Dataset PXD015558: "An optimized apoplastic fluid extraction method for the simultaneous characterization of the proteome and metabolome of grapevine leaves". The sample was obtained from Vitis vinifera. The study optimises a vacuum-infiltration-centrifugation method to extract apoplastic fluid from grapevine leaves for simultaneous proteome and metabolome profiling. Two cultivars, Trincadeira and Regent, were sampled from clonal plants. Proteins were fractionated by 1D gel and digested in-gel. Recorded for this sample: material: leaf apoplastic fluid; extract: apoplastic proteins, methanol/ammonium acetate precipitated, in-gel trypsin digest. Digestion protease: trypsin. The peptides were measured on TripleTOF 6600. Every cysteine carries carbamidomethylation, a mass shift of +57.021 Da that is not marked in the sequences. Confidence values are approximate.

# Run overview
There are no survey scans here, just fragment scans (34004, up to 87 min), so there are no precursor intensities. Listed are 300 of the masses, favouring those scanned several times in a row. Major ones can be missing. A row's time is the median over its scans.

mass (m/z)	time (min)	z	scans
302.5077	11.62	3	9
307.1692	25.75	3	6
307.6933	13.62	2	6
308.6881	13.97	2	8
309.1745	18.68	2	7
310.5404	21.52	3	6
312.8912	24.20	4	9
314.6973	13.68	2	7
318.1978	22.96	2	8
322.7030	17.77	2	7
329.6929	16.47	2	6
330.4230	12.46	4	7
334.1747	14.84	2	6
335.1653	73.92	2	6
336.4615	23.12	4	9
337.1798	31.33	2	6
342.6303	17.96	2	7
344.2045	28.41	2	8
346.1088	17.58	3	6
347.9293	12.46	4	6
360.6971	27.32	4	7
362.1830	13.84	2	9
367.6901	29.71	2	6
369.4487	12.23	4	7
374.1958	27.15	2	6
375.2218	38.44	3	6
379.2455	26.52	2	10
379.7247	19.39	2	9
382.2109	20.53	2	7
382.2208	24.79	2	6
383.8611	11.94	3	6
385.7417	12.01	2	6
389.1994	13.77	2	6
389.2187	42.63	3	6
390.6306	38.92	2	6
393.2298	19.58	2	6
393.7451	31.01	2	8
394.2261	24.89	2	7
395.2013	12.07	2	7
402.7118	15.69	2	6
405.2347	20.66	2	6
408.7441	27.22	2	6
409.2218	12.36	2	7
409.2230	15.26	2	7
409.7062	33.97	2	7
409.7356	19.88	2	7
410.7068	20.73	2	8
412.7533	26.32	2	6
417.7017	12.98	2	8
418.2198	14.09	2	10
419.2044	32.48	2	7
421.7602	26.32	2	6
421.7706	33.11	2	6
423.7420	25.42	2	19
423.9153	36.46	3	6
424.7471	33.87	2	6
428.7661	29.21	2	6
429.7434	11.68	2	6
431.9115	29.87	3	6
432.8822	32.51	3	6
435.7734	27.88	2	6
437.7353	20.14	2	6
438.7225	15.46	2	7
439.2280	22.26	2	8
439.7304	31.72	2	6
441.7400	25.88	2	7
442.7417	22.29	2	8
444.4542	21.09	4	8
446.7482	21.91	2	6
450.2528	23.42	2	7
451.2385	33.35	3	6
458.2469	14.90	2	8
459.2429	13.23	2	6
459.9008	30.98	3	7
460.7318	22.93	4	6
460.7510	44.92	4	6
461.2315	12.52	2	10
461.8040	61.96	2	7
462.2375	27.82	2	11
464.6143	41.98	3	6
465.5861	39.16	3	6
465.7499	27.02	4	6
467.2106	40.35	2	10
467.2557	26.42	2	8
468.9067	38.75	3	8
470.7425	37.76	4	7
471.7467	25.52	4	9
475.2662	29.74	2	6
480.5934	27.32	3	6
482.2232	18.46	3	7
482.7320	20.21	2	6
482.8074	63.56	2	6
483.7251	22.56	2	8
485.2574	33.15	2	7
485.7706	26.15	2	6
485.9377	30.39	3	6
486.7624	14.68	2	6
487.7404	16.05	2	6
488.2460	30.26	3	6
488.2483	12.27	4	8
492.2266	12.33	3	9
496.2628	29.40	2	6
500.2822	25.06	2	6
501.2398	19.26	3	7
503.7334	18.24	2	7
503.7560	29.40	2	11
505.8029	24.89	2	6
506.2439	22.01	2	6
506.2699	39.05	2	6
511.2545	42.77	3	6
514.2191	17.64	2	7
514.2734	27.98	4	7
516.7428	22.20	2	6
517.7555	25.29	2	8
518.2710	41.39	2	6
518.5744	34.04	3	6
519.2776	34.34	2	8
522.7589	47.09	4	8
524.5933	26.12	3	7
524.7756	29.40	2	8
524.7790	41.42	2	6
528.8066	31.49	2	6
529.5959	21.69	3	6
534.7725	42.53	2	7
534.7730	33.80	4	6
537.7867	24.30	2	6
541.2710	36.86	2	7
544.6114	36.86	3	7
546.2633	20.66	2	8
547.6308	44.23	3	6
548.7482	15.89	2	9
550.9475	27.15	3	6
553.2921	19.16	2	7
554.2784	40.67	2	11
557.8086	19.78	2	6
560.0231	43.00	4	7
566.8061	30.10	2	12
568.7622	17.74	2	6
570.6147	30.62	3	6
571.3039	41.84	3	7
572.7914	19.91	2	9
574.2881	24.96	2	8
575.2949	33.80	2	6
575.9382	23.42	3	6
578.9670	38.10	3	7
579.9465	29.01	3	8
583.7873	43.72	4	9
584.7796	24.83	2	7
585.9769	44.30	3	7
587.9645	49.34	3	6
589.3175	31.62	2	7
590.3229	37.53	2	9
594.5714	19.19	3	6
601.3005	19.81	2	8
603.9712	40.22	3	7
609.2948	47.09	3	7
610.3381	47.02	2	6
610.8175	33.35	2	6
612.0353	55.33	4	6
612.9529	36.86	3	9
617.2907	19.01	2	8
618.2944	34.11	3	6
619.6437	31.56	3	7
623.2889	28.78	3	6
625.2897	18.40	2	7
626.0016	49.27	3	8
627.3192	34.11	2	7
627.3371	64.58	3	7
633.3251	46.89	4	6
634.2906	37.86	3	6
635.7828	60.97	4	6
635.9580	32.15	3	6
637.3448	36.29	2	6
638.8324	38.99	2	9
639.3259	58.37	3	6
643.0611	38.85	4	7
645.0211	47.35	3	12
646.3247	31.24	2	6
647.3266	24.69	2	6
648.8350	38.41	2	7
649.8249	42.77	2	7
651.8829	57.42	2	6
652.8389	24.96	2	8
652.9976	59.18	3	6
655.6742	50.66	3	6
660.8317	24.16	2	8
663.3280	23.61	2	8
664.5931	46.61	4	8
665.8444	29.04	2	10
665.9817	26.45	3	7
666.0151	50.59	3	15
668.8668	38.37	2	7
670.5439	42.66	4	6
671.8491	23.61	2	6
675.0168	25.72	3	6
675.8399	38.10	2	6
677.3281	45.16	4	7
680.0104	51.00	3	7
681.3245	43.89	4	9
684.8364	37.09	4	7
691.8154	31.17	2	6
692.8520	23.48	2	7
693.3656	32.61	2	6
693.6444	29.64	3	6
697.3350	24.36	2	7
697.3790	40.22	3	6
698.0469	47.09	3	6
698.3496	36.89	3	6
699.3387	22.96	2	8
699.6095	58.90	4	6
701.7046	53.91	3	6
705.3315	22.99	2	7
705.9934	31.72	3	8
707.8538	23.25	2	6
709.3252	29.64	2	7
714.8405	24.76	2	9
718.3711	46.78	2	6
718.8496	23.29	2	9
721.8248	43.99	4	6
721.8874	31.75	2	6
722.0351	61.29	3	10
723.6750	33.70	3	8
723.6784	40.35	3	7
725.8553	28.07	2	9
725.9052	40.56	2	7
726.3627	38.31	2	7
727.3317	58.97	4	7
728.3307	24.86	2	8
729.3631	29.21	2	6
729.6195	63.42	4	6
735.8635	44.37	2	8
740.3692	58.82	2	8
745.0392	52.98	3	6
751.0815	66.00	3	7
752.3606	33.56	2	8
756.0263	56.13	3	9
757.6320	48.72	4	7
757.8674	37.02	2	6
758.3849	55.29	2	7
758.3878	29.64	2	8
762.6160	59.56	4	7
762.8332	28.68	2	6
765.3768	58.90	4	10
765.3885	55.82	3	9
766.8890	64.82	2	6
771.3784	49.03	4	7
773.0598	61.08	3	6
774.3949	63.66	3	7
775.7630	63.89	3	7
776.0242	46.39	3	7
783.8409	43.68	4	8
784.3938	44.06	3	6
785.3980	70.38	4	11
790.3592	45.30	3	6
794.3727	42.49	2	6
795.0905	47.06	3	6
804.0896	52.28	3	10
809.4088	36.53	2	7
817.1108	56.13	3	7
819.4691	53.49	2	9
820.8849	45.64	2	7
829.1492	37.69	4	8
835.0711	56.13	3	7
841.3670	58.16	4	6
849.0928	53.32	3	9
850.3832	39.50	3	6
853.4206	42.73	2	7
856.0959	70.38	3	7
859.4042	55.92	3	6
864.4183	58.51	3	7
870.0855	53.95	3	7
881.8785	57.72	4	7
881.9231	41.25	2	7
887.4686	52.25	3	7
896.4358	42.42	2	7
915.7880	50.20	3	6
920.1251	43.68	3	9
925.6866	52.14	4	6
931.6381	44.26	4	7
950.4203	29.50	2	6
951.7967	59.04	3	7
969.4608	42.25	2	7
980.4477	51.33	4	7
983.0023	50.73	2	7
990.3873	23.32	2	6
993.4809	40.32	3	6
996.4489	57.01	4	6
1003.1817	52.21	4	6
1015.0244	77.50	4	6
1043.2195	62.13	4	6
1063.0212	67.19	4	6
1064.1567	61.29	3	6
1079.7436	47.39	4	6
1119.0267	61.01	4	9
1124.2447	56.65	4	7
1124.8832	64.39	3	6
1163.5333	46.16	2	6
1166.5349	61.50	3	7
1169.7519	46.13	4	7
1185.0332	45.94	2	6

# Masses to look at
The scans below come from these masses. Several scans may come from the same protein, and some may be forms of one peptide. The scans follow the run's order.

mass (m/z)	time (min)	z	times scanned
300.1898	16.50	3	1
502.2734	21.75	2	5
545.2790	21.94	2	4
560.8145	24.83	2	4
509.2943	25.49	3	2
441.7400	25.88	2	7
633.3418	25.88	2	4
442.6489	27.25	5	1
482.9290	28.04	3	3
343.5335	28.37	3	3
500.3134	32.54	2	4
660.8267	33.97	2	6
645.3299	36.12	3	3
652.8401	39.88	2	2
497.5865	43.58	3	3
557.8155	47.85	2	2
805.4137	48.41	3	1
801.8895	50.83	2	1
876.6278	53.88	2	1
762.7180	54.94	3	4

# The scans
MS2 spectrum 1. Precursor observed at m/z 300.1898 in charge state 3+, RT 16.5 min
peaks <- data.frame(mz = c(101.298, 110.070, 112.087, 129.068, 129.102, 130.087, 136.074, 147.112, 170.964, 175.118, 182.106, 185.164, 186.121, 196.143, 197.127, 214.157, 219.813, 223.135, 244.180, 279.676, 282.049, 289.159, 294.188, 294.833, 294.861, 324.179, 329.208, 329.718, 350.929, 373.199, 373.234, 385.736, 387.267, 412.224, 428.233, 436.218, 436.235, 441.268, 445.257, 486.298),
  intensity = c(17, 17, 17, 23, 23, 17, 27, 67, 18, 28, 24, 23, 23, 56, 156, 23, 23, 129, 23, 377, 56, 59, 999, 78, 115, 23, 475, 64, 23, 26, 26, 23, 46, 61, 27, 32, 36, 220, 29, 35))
What it could be: {"QIVIGGRR": "about even, 50%"}
Annotation:
m/z 294.188: parent-18(3+)
m/z 329.208: y6(2+)
m/z 279.676: y5(2+)
m/z 223.135: y4(2+)
m/z 445.257: y4
m/z 175.118: y1
m/z 428.233: y4-17
m/z 214.157: a2
m/z 112.087: Imm-R-17

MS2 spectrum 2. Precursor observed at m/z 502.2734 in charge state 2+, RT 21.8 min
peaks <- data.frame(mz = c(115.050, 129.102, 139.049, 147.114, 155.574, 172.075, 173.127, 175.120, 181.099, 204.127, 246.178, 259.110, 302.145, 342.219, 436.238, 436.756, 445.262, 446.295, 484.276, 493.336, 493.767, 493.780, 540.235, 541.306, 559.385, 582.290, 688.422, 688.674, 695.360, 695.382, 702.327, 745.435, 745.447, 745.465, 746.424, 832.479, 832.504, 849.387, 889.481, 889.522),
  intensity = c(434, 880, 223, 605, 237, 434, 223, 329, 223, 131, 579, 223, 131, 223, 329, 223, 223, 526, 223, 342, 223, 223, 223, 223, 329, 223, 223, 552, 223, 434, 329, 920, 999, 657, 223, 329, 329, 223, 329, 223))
What it could be: {"GGGSGELTVVK": "almost certain, 99%"}
Annotation:
m/z 745.447: y7
m/z 129.102: y1-18
m/z 147.114: y1
m/z 246.178: y2
m/z 446.295: y4
m/z 115.050: b2
m/z 172.075: b3
m/z 436.238: y9-18(2+)
m/z 559.385: y5
m/z 832.479: y8
m/z 889.481: y9
m/z 259.110: b4
m/z 436.756: y9-17(2+)
m/z 445.262: y9(2+)
m/z 493.767: parent-17(2+)
m/z 540.235: b7-18
m/z 688.422: y6

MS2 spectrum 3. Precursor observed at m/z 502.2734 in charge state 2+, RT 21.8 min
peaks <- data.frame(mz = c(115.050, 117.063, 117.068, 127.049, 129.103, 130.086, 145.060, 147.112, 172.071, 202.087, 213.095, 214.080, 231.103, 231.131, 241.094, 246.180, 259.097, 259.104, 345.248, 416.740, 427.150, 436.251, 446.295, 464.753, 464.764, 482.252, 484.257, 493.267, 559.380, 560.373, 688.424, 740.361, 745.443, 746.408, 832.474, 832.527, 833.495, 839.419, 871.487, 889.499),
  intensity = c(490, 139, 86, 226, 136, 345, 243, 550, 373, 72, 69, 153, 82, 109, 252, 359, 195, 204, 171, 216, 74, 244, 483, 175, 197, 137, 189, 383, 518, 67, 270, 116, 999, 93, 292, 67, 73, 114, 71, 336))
The same precursor as scan 2 and at about the same time. The peaks in common include that scan's y1, y2, y4, y5, y6, y7, y8 and y9.
What it could be: {"GGGSGELTVVK": "almost certain, 99%"}
Annotation:
m/z 745.443: y7
m/z 147.112: y1
m/z 559.380: y5
m/z 115.050: b2
m/z 446.295: y4
m/z 493.267: parent-18(2+)
m/z 172.071: b3
m/z 246.180: y2
m/z 130.086: y1-17
m/z 889.499: y9
m/z 832.474: y8
m/z 688.424: y6
m/z 241.094: b4-18
m/z 145.060: int GS
m/z 127.049: int GS-18
m/z 416.740: y8(2+)
m/z 259.104: b4
m/z 464.753: y10-18(2+)
m/z 345.248: y3
m/z 117.063: int GS-28
m/z 129.103: y1-18
m/z 740.361: b9-18
m/z 839.419: b10-18
m/z 231.103: a4
m/z 871.487: y9-18
m/z 560.373: y5 iso1

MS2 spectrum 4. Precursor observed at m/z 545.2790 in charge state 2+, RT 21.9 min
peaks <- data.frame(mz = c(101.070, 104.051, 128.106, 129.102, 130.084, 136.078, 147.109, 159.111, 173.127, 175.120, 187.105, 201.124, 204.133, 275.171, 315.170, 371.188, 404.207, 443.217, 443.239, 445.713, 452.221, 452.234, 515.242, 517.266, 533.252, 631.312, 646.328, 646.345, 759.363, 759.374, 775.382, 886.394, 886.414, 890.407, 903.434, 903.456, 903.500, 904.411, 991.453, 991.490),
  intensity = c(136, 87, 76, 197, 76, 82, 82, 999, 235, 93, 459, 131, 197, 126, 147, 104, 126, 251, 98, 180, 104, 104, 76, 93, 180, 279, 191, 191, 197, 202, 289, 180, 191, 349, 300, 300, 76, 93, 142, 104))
What it could be: {"SVQELEEAGK": "almost certain, 99%"}
Annotation:
m/z 159.111: a2
m/z 187.105: b2
m/z 903.434: y8
m/z 775.382: y7
m/z 443.217: y8-18(2+)
m/z 129.102: y1-18
m/z 204.133: y2
m/z 646.345: y6
m/z 886.414: b8
m/z 533.252: y5
m/z 315.170: b3
m/z 101.070: Imm-Q
m/z 275.171: y3
m/z 404.207: y4
m/z 371.188: int QEL
m/z 452.221: y8(2+)
m/z 147.109: y1
m/z 130.084: y1-17
m/z 515.242: y5-18

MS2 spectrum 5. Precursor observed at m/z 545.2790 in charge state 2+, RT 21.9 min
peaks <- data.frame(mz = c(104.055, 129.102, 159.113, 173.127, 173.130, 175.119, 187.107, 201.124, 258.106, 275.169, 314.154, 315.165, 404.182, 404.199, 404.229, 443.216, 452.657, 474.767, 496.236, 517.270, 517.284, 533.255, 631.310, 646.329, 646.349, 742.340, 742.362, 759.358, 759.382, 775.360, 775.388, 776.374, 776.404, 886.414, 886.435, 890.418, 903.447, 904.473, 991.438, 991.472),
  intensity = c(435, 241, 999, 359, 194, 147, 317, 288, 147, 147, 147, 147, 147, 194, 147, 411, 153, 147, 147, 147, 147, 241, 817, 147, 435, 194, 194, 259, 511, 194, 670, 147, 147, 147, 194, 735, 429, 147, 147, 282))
The same precursor as scan 4 and at about the same time. The peaks in common include that scan's b2, b3, b8, y3, y5, y6, y7 and y8.
What it could be: {"SVQELEEAGK": "almost certain, 99%"}
Annotation:
m/z 159.113: a2
m/z 775.388: y7
m/z 646.349: y6
m/z 903.447: y8
m/z 443.216: y8-18(2+)
m/z 187.107: b2
m/z 129.102: y1-18
m/z 533.255: y5
m/z 258.106: int EAG
m/z 275.169: y3
m/z 315.165: b3
m/z 776.404: y7 iso1
m/z 886.414: b8

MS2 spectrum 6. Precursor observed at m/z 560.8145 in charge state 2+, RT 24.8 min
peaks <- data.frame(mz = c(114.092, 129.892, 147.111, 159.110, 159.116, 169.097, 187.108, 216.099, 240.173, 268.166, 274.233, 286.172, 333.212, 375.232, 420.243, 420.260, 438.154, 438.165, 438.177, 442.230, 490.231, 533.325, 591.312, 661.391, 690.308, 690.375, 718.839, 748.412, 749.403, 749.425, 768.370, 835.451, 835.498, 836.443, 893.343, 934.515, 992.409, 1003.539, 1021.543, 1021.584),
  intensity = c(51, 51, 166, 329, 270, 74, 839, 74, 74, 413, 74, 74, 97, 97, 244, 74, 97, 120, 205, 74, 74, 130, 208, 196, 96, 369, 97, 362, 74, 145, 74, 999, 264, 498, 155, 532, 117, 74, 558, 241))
What it could be: {"VSVSSQISSVK": "almost certain, 99%"}
Annotation:
m/z 835.451: y8
m/z 187.108: b2
m/z 1021.543: y10
m/z 934.515: y9
m/z 836.443: y8 iso1
m/z 268.166: b3-18
m/z 748.412: y7
m/z 159.110: a2
m/z 420.243: y4
m/z 661.391: y6
m/z 147.111: y1
m/z 749.425: y7 iso1
m/z 533.325: y5
m/z 333.212: y3
m/z 169.097: b2-18
m/z 216.099: int SQ
m/z 286.172: b3
m/z 442.230: b5-18
m/z 749.403: y7 iso1
m/z 1003.539: y10-18

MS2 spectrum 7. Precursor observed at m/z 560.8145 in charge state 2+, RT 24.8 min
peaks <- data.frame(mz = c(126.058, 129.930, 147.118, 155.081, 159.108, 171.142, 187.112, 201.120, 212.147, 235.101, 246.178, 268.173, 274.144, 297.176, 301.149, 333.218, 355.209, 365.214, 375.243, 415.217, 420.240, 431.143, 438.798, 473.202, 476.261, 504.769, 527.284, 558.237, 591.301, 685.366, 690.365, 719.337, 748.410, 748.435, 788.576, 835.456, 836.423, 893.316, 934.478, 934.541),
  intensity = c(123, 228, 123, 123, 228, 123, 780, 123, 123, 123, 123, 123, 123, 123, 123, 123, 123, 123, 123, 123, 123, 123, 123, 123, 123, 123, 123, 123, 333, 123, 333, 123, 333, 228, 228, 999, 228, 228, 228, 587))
Same precursor as scan 6 and at about the same time. Shared peaks include scan 6's b2, y3, y4, y7 and y8.
What it could be: {"VSVSSQISSVK": "almost certain, 99%"}
Annotation:
m/z 835.456: y8
m/z 187.112: b2
m/z 934.541: y9
m/z 748.410: y7
m/z 159.108: a2
m/z 147.118: y1
m/z 246.178: y2
m/z 268.173: b3-18
m/z 274.144: int SVS
m/z 333.218: y3
m/z 355.209: b4-18
m/z 420.240: y4

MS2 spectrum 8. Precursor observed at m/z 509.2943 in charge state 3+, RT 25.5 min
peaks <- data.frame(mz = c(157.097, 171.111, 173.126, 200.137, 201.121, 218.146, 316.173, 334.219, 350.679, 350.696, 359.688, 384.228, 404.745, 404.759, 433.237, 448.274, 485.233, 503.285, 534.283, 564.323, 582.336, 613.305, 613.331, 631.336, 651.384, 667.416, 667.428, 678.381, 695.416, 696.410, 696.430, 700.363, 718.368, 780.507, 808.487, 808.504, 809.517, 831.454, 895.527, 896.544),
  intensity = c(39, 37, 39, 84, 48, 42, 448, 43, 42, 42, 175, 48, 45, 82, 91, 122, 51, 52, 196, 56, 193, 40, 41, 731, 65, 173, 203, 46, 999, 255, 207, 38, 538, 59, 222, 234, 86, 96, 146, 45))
What it could be: {"NLRPTIISPTSQAK": "almost certain, 99%"}
Annotation:
m/z 695.416: b6
m/z 631.336: y6
m/z 718.368: y7
m/z 316.173: y6(2+)
m/z 696.410: b6 iso1
m/z 808.504: b7
m/z 696.430: b6 iso1
m/z 534.283: y5
m/z 582.336: b5
m/z 359.688: y7(2+)
m/z 667.416: a6
m/z 895.527: b8
m/z 448.274: b8(2+)
m/z 831.454: y8
m/z 433.237: y4
m/z 809.517: b7 iso1
m/z 200.137: a2
m/z 404.759: b7(2+)
m/z 780.507: a7
m/z 564.323: b5-18
m/z 503.285: parent-18(3+)
m/z 485.233: int PTSQA
m/z 201.121: y2-17
m/z 384.228: b3
m/z 678.381: b6-17
m/z 896.544: b8 iso1
m/z 218.146: y2
m/z 350.679: y7-18(2+)
m/z 613.331: y6-18
m/z 700.363: y7-18

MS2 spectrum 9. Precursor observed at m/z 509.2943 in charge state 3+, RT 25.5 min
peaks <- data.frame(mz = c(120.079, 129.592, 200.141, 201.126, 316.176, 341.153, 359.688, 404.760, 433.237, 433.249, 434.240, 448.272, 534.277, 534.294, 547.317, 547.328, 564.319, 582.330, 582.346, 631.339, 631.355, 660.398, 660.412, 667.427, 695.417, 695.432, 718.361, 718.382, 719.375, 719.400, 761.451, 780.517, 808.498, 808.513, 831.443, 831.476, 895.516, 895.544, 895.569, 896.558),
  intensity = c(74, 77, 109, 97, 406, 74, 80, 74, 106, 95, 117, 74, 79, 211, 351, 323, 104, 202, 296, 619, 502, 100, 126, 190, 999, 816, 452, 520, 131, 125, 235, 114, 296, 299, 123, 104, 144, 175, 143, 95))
The same precursor as scan 8 and at about the same time. Recurring here: scan 8's b8(2+), y4, y5, y6, y6(2+), y7, y7(2+) and y8.
What it could be: {"NLRPTIISPTSQAK": "highly likely, 90%"}
Annotation:
m/z 695.417: b6
m/z 631.339: y6
m/z 718.382: y7
m/z 316.176: y6(2+)
m/z 547.317: b10(2+)
m/z 808.498: b7
m/z 534.294: y5
m/z 582.330: b5
m/z 667.427: a6
m/z 895.544: b8
m/z 719.375: y7 iso1
m/z 831.443: y8
m/z 780.517: a7
m/z 200.141: a2
m/z 433.237: y4
m/z 564.319: b5-18
m/z 201.126: y2-17
m/z 896.558: b8 iso1
m/z 359.688: y7(2+)
m/z 404.760: b7(2+)
m/z 448.272: b8(2+)

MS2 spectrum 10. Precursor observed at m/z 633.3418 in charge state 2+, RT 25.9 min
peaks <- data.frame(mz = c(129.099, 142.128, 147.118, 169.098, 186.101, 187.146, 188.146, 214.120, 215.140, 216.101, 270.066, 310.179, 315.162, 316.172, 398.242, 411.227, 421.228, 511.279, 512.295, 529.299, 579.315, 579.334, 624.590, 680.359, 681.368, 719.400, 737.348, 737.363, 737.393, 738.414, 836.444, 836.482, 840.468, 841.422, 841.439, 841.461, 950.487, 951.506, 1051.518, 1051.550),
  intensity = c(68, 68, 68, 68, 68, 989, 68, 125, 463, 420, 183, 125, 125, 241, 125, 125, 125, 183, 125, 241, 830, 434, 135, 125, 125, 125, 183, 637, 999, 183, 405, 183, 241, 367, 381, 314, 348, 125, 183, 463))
What it could be: {"TLTNVGTPATYK": "almost certain, 99%"}
Annotation:
m/z 737.393: y7
m/z 187.146: a2
m/z 579.315: y5
m/z 215.140: b2
m/z 1051.550: y10
m/z 216.101: int TN
m/z 836.444: y8
m/z 950.487: y9
m/z 529.299: b5
m/z 511.279: b5-18
m/z 214.120: int NV
m/z 310.179: y2
m/z 315.162: int TNV
m/z 411.227: y3
m/z 680.359: y6
m/z 719.400: y7-18
m/z 951.506: y9 iso1
m/z 147.118: y1
m/z 169.098: int PA
m/z 188.146: a2 iso1

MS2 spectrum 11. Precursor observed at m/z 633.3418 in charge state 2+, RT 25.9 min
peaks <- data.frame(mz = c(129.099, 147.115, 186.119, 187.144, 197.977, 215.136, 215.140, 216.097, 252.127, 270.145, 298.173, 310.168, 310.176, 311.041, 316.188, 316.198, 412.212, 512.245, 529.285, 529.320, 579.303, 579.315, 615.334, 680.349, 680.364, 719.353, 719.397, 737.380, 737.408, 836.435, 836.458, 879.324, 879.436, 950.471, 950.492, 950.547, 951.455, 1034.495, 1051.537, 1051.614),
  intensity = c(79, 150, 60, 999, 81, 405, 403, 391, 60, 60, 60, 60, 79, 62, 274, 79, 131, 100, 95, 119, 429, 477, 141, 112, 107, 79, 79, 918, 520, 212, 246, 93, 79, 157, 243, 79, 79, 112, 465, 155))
Same precursor as scan 10 and at about the same time. The peaks in common include scan 10's y1, y2, y5, y6, y7, y8, y9 and y10.
What it could be: {"TLTNVGTPATYK": "almost certain, 99%"}
Annotation:
m/z 187.144: a2
m/z 737.380: y7
m/z 579.315: y5
m/z 1051.537: y10
m/z 215.140: b2
m/z 216.097: int TN
m/z 316.188: b3
m/z 836.458: y8
m/z 950.492: y9
m/z 147.115: y1
m/z 412.212: b4-18
m/z 1034.495: y10-17
m/z 680.364: y6
m/z 529.285: b5
m/z 129.099: y1-18
m/z 310.176: y2
m/z 270.145: int TPA
m/z 298.173: b3-18

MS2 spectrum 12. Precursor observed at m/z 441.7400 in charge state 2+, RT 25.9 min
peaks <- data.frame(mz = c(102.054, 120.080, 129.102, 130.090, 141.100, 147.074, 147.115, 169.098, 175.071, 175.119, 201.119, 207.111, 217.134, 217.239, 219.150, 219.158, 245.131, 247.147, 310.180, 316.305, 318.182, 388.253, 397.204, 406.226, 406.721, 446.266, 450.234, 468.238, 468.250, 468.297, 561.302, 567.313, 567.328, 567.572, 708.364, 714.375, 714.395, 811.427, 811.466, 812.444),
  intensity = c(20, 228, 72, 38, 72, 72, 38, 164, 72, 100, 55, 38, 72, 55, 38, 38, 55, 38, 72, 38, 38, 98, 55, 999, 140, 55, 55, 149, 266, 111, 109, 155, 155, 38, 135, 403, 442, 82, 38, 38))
What it could be: {"APFVASYK": "almost certain, 99%"}
Annotation:
m/z 406.226: y7(2+)
m/z 714.375: y6
m/z 468.250: y4
m/z 120.080: Imm-F
m/z 169.098: b2
m/z 567.313: y5
m/z 406.721: y7(2+) iso1
m/z 811.427: y7
m/z 129.102: y1-18
m/z 141.100: a2
m/z 217.134: int PF-28
m/z 310.180: y2
m/z 245.131: int PF
m/z 397.204: y3
m/z 450.234: y4-18
m/z 130.090: y1-17
m/z 147.115: y1
m/z 219.150: int FV-28
m/z 247.147: int FV
m/z 318.182: int FVA
m/z 812.444: y7 iso1

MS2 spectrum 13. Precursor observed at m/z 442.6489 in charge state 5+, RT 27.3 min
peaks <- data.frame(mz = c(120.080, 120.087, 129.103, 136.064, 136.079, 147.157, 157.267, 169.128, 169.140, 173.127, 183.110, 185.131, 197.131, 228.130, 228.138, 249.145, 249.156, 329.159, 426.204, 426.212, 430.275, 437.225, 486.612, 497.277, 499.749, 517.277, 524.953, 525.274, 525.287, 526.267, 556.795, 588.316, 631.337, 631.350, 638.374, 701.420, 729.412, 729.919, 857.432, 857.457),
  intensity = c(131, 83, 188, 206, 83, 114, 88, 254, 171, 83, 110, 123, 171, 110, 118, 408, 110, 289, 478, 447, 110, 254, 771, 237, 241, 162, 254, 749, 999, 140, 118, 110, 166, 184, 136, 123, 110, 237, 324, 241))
What it could be: {"GRDPVLNPVLYKPDKPTGSR": "highly likely, 90%"}
Annotation:
m/z 486.612: y13(3+)
m/z 525.274: b5
m/z 426.212: b4
m/z 329.159: b3
m/z 857.457: y8
m/z 631.350: y11(2+)
m/z 517.277: y5
m/z 638.374: b6
m/z 729.412: y13(2+)
m/z 136.079: Imm-Y

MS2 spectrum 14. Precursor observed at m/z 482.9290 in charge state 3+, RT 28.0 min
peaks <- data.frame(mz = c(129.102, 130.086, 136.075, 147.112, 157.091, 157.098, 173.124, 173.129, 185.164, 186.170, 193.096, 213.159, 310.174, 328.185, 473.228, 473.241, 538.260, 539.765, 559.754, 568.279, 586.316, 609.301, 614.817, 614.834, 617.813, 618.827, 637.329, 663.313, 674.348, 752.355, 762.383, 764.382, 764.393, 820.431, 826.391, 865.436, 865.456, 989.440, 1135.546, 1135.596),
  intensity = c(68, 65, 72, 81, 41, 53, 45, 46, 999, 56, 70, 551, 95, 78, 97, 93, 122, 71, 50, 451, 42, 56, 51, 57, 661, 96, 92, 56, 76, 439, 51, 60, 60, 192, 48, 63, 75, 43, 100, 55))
What it could be: {"VLVGGSNPHIYYK": "almost certain, 99%"}
Annotation:
m/z 185.164: a2
m/z 617.813: y11(2+)
m/z 213.159: b2
m/z 568.279: y10(2+)
m/z 820.431: y6
m/z 1135.546: y10
m/z 310.174: y2
m/z 473.241: y3
m/z 147.112: y1
m/z 674.348: y12(2+)
m/z 136.075: Imm-Y
m/z 539.765: y9(2+)
m/z 129.102: y1-18
m/z 130.086: y1-17
m/z 186.170: a2 iso1
m/z 609.301: y11-17(2+)
m/z 157.098: int VG
m/z 559.754: y10-17(2+)
m/z 586.316: y4

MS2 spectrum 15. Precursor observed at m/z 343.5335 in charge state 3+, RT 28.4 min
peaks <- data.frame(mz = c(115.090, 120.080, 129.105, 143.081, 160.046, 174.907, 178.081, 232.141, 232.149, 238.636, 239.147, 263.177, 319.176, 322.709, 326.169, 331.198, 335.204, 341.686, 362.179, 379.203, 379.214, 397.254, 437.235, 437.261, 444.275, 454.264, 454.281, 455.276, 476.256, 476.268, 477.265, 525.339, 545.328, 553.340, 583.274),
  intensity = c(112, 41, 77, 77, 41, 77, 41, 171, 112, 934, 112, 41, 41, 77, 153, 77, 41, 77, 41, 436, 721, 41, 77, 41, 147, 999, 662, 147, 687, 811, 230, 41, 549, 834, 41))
What it could be: {"KPIDVPFGR": "more likely than not, 65%"}
Annotation:
m/z 454.264: b4
m/z 238.636: y4(2+)
m/z 553.340: b5
m/z 379.214: y3
m/z 476.256: y4
m/z 477.265: y4 iso1
m/z 232.141: y2
m/z 326.169: int PID
m/z 437.235: b4-17
m/z 120.080: Imm-F
m/z 362.179: y3-17
m/z 525.339: a5

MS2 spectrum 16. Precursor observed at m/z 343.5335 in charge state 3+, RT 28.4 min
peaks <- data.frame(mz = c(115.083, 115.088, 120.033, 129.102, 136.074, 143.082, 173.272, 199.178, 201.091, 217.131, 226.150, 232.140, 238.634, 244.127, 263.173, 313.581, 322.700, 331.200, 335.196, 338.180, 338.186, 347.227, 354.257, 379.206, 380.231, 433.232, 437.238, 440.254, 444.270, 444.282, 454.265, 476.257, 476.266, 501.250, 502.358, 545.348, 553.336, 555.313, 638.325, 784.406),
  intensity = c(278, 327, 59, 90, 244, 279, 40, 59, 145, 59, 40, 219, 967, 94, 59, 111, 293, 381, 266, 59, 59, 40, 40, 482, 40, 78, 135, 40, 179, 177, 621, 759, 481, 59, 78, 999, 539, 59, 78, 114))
What it could be: {"KPIDVPFGR": "more likely than not, 80%"}
Annotation:
m/z 238.634: y4(2+)
m/z 454.265: b4
m/z 553.336: b5
m/z 379.206: y3
m/z 476.266: y4
m/z 232.140: y2
m/z 437.238: b4-17
m/z 226.150: b2

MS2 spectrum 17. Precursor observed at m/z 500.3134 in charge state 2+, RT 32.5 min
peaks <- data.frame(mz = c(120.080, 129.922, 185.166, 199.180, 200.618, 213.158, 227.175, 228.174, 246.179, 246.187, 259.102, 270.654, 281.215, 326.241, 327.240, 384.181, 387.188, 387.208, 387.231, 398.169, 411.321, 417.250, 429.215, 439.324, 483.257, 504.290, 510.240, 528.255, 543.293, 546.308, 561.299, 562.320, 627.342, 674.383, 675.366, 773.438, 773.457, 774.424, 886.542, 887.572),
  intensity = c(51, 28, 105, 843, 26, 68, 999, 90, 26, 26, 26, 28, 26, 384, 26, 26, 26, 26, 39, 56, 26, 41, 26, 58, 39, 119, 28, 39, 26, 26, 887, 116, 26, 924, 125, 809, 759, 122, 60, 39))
What it could be: {"LLVLGSGNVK": "almost certain, 99%"}
Annotation:
m/z 227.175: b2
m/z 674.383: y7
m/z 561.299: y6
m/z 199.180: a2
m/z 773.457: y8
m/z 326.241: b3
m/z 504.290: y5
m/z 185.166: int LV-28
m/z 228.174: y2-18
m/z 213.158: int LV
m/z 886.542: y9
m/z 439.324: b4
m/z 417.250: y4
m/z 387.231: y8(2+)
m/z 246.179: y2
m/z 259.102: int SGN
m/z 327.240: b3 iso1
m/z 543.293: y6-18

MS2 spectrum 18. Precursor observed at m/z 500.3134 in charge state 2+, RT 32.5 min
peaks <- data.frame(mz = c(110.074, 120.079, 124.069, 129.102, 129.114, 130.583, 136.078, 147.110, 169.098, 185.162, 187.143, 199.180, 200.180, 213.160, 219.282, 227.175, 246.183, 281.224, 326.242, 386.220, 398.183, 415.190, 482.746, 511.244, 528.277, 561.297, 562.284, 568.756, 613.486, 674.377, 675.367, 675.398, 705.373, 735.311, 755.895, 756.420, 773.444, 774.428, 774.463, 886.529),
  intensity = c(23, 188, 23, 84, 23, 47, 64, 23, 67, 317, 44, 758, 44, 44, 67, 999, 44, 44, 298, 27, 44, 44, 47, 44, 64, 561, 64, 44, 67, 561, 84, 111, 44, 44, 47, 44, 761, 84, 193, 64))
The same precursor as scan 17 and at about the same time. Shared peaks include scan 17's b2, b3, y2, y6, y7, y8 and y9.
What it could be: {"LLVLGSGNVK": "almost certain, 99%"}
Annotation:
m/z 227.175: b2
m/z 773.444: y8
m/z 199.180: a2
m/z 561.297: y6
m/z 674.377: y7
m/z 185.162: int LV-28
m/z 326.242: b3
m/z 129.102: y1-18
m/z 886.529: y9
m/z 200.180: a2 iso1
m/z 213.160: int LV
m/z 246.183: y2
m/z 756.420: y8-17
m/z 147.110: y1

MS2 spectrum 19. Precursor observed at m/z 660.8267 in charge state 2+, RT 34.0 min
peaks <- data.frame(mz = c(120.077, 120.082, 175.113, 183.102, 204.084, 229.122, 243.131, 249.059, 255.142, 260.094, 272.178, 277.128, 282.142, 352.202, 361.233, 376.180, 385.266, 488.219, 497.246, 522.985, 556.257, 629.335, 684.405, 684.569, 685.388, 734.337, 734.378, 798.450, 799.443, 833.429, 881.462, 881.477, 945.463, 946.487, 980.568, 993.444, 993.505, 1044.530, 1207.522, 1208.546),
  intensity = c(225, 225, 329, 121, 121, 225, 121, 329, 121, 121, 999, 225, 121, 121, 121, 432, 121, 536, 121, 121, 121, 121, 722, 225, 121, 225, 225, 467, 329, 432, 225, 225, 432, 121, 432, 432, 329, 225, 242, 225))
What it could be: {"FEVM[Oxidation]NPTTIPR": "highly likely, 90%"}
Annotation:
m/z 272.178: y2
m/z 684.405: y6
m/z 798.450: y7
m/z 376.180: b3
m/z 945.463: y8
m/z 980.568: y9-64
m/z 175.113: y1
m/z 799.443: y7 iso1
m/z 120.082: Imm-F
m/z 229.122: int EV
m/z 277.128: b2
m/z 734.337: b6
m/z 881.477: y8-64
m/z 1044.530: y9
m/z 255.142: y2-17
m/z 385.266: y3

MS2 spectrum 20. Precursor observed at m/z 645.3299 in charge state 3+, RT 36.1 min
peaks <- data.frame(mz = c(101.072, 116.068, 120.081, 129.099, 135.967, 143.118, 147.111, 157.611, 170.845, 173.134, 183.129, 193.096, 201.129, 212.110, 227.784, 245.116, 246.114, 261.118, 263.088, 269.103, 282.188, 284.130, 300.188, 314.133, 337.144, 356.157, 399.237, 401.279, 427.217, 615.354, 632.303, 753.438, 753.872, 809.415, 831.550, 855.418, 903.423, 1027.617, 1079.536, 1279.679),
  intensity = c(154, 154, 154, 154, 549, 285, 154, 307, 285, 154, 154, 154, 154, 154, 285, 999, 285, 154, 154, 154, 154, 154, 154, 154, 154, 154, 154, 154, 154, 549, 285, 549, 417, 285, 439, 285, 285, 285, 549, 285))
What it could be: {"ISVEPESLTFSEPNEKK": "highly likely, 90%"}
Annotation:
m/z 615.354: y5
m/z 1079.536: y9
m/z 809.415: y14-17(2+)
m/z 855.418: b8
m/z 1279.679: y11
m/z 120.081: Imm-F
m/z 129.099: y1-18
m/z 147.111: y1
m/z 173.134: a2
m/z 201.129: b2
m/z 282.188: b3-18
m/z 300.188: b3
m/z 314.133: int PES
m/z 427.217: int PESL

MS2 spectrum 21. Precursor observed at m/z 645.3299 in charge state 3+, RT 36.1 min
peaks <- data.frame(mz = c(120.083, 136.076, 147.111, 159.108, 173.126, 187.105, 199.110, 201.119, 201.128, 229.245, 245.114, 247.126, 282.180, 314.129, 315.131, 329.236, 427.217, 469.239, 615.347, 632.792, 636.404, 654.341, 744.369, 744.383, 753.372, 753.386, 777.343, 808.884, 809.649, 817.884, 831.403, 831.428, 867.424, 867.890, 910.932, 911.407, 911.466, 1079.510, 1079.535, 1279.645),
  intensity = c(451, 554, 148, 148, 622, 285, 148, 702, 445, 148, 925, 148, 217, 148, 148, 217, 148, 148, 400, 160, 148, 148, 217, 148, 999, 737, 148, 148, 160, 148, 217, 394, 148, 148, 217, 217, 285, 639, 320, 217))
The same precursor as scan 20 and at about the same time. The peaks in common include that scan's y1, y5 and y9.
What it could be: {"ISVEPESLTFSEPNEKK": "almost certain, 99%"}
Annotation:
m/z 753.372: y13(2+)
m/z 201.119: b2
m/z 173.126: a2
m/z 120.083: Imm-F
m/z 615.347: y5
m/z 831.428: y7
m/z 1079.535: y9
m/z 187.105: int SV
m/z 282.180: b3-18
m/z 744.369: y13-18(2+)
m/z 910.932: y16(2+)
m/z 1279.645: y11
m/z 147.111: y1
m/z 159.108: int SV-28
m/z 314.129: int PES
m/z 427.217: int PESL
m/z 469.239: int PNEK
m/z 744.383: y6
m/z 808.884: y14-18(2+)
m/z 817.884: y14(2+)
m/z 867.424: y15(2+)

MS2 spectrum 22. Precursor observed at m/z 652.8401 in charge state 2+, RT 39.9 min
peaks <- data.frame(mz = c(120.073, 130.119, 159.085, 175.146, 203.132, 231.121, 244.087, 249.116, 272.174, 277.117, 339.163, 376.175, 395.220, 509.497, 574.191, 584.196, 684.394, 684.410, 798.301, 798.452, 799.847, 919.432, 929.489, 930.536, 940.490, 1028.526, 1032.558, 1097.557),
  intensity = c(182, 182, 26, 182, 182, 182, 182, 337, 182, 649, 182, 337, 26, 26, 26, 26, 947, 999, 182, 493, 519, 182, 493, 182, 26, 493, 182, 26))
Compared with scan 19, this peptide measures about 15.97 Da lighter. The peaks in common include that scan's b3, y2, y6 and y7. Moved by the same mass: scan 19's y8 to 929.489.
What it could be: {"FEVMNPTTIPR": "almost certain, 99%"}
Annotation:
m/z 684.410: y6
m/z 277.117: b2
m/z 798.452: y7
m/z 929.489: y8
m/z 1028.526: y9
m/z 249.116: a2
m/z 376.175: b3
m/z 231.121: int VM
m/z 272.174: y2

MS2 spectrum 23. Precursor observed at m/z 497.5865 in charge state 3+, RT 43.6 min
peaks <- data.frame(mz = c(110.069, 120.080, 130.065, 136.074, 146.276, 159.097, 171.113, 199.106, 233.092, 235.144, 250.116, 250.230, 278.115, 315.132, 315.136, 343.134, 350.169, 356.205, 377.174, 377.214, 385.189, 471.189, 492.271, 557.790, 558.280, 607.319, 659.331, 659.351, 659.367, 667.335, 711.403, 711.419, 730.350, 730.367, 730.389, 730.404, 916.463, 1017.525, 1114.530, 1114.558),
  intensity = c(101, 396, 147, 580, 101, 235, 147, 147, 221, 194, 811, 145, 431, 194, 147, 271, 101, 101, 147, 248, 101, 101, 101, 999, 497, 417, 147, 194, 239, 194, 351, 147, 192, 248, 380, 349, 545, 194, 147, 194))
What it could be: {"NYVPTWAFDHIK": "almost certain, 99%"}
Annotation:
m/z 557.790: y9(2+)
m/z 250.116: a2
m/z 136.074: Imm-Y
m/z 916.463: y7
m/z 278.115: b2
m/z 607.319: y10(2+)
m/z 120.080: Imm-F
m/z 730.389: y6
m/z 659.351: y5
m/z 1017.525: y8
m/z 1114.558: y9
m/z 171.113: int PT-28
m/z 199.106: int PT
m/z 377.174: b3
m/z 110.069: Imm-H
m/z 385.189: int PTW

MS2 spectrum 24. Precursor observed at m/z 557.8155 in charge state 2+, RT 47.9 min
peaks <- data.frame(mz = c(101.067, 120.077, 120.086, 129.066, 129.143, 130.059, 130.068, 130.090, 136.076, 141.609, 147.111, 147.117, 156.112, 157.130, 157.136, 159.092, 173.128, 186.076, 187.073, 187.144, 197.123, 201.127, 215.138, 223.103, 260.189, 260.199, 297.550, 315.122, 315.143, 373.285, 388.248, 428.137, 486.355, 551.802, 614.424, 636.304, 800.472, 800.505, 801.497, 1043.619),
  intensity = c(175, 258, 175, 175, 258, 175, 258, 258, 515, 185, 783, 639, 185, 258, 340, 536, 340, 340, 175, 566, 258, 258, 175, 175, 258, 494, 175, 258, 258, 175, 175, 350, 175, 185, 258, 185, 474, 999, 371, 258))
What it could be: {"AGGEWQLLLK": "almost certain, 99%"}
Annotation:
m/z 800.505: y6
m/z 147.111: y1
m/z 159.092: Imm-W
m/z 260.199: y2
m/z 801.497: y6 iso1
m/z 130.090: y1-17
m/z 315.122: b4
m/z 614.424: y5
m/z 1043.619: y9
m/z 101.067: a2
m/z 129.066: b2
m/z 373.285: y3
m/z 486.355: y4

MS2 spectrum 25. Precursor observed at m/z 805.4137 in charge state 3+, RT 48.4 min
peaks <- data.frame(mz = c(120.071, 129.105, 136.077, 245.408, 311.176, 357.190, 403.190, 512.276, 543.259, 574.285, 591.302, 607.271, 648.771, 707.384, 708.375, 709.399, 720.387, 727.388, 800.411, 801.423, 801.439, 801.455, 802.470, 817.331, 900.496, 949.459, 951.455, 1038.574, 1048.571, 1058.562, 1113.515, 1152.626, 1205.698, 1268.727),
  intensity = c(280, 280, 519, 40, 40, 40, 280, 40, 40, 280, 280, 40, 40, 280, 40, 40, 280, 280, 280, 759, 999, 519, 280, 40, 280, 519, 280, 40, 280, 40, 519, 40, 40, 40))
What it could be: {"KYSVEDLNYPSFAVPLQTASGK": "about even, 60%"}
Annotation:
m/z 801.439: y8
m/z 136.077: Imm-Y
m/z 949.459: b8
m/z 403.190: int PSFA
m/z 574.285: y6-17
m/z 591.302: y6
m/z 900.496: y9

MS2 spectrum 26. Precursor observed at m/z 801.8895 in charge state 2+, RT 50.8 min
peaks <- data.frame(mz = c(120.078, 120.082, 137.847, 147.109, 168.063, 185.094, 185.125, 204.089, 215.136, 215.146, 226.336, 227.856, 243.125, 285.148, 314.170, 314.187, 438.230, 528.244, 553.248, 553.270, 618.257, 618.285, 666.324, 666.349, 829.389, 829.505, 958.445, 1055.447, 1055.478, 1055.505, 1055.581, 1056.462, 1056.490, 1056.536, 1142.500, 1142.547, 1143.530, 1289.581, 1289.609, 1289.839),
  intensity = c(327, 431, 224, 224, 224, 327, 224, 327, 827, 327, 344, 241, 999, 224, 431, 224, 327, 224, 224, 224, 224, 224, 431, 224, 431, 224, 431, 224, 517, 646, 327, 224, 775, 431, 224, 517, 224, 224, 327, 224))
What it could be: {"LEAFSPEYLDSGFK": "almost certain, 99%"}
Annotation:
m/z 243.125: b2
m/z 215.136: a2
m/z 1055.505: y9
m/z 1142.547: y10
m/z 120.082: Imm-F
m/z 314.170: b3
m/z 829.389: y7
m/z 958.445: y8
m/z 185.094: int SP
m/z 438.230: y4
m/z 1289.609: y11
m/z 147.109: y1
m/z 528.244: y9(2+)
m/z 553.270: y5
m/z 666.349: y6

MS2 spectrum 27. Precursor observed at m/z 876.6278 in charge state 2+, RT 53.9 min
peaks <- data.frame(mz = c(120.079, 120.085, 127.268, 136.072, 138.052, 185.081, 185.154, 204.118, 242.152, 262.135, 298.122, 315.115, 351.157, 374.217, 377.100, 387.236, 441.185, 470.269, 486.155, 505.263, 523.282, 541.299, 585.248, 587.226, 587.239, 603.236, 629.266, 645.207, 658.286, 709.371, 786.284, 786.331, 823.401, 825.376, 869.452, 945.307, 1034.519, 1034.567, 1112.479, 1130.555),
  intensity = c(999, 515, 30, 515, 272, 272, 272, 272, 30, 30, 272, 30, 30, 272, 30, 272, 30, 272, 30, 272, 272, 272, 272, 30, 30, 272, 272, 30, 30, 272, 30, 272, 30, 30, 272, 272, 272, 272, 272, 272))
What it could be: no reliable match

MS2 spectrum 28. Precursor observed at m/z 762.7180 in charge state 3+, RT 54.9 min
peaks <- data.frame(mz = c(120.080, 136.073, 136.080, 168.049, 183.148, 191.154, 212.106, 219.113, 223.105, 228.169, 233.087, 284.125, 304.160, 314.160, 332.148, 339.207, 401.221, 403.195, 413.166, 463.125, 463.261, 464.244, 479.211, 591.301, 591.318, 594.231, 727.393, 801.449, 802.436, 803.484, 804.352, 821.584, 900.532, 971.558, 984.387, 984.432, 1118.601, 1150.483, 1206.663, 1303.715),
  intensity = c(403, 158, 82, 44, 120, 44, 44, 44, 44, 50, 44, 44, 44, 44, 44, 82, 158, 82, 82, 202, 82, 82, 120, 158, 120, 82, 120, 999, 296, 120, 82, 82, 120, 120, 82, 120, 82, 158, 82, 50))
What it could be: {"YSVEDLNYPSFAVPLQTASGK": "highly likely, 90%"}
Annotation:
m/z 801.449: y8
m/z 120.080: Imm-F
m/z 136.073: Imm-Y
m/z 401.221: y8(2+)
m/z 1150.483: b10-18
m/z 479.211: b4
m/z 591.318: y6
m/z 900.532: y9
m/z 971.558: y10
m/z 984.432: b8
m/z 339.207: int PLQ
m/z 403.195: int PSFA
m/z 463.261: y5
m/z 594.231: b5
m/z 804.352: b7-17
m/z 1118.601: y11
m/z 219.113: int FA
m/z 223.105: a2
m/z 233.087: b2-18
m/z 332.148: b3-18

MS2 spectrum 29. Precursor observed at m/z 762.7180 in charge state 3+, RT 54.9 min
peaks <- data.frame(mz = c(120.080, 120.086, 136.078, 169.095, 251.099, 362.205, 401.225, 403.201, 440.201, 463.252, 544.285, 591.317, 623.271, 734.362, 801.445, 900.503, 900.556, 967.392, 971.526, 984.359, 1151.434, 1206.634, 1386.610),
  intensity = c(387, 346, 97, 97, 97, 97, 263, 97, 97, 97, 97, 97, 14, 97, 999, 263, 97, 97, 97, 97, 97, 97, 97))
Same precursor as scan 28 and at about the same time. Recurring here: that scan's y5, y6, y8 and y8(2+).
What it could be: {"YSVEDLNYPSFAVPLQTASGK": "highly likely, 90%"}
Annotation:
m/z 801.445: y8
m/z 120.080: Imm-F
m/z 401.225: y8(2+)
m/z 900.503: y9
m/z 136.078: Imm-Y
m/z 251.099: b2
m/z 362.205: y4
m/z 403.201: int PSFA
m/z 463.252: y5
m/z 591.317: y6
m/z 967.392: b8-17
m/z 971.526: y10
m/z 1386.610: b12

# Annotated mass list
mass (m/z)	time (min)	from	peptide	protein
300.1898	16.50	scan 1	QIVIGGRR (uncertain)	Aldehyde oxidase GLOX (F6GZR4), if the peptide is right
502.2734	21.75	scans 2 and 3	GGGSGELTVVK	Subtilisin-like protease SBT1.7 (A0A438DYB0)
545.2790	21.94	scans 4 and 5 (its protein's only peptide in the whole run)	SVQELEEAGK	21 kDa protein (A0A438DXE6) (rests on one peptide)
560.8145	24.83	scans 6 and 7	VSVSSQISSVK	Subtilisin-like protease SBT1.7 (A0A438DYB0)
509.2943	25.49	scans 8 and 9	NLRPTIISPTSQAK	Aldehyde oxidase GLOX (F6GZR4)
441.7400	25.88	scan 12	APFVASYK	Xyloglucan endotransglucosylase/hydrolase (F6HJ88)
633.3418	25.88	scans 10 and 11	TLTNVGTPATYK	Subtilisin-like protease SBT1.7 (A0A438DYB0)
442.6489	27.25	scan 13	GRDPVLNPVLYKPDKPTGSR	a variant or close relative of Aldehyde oxidase GLOX (F6GZR4)
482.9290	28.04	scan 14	VLVGGSNPHIYYK	Aldehyde oxidase GLOX (F6GZR4)
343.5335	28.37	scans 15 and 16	KPIDVPFGR (uncertain)	Xyloglucan endotransglucosylase/hydrolase (F6HJ88), if the peptide is right
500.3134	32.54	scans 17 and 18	LLVLGSGNVK	Aldehyde oxidase GLOX (F6GZR4)
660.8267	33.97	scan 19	FEVM[Oxidation]NPTTIPR	Aldehyde oxidase GLOX (F6GZR4)
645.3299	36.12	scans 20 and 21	ISVEPESLTFSEPNEKK	Subtilisin-like protease SBT1.7 (A0A438DYB0)
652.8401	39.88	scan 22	FEVMNPTTIPR	Aldehyde oxidase GLOX (F6GZR4)
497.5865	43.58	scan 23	NYVPTWAFDHIK	Xyloglucan endotransglucosylase/hydrolase (F6HJ88)
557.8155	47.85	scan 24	AGGEWQLLLK	Aldehyde oxidase GLOX (F6GZR4)
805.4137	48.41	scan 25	KYSVEDLNYPSFAVPLQTASGK (uncertain)	Subtilisin-like protease SBT1.7 (A0A438DYB0), if the peptide is right
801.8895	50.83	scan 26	LEAFSPEYLDSGFK	Aldehyde oxidase GLOX (F6GZR4)
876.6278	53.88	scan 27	unknown	-
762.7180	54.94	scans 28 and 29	YSVEDLNYPSFAVPLQTASGK	Subtilisin-like protease SBT1.7 (A0A438DYB0)

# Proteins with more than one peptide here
- Scans 2, 3, 6, 7, 10, 11, 20, 21, 28 and 29: 5 peptides of Subtilisin-like protease SBT1.7 (SBT1.7_12, A0A438DYB0). These scans cover residues 652-683 and 687-726 of its 765 residues. Scan 25 may belong here too.
- Scans 8, 9, 13, 14, 17, 18, 19, 22, 24 and 26: 7 peptides of Aldehyde oxidase GLOX (VIT_18s0001g13670, F6GZR4) or of its close relatives. Scan 1 may belong here too.
- Scans 12 and 23: 2 peptides of Xyloglucan endotransglucosylase/hydrolase (VIT_01s0150g00460, F6HJ88). These scans cover residues 49-60 and 228-235 of its 307 residues. Scans 15 and 16 may belong here too.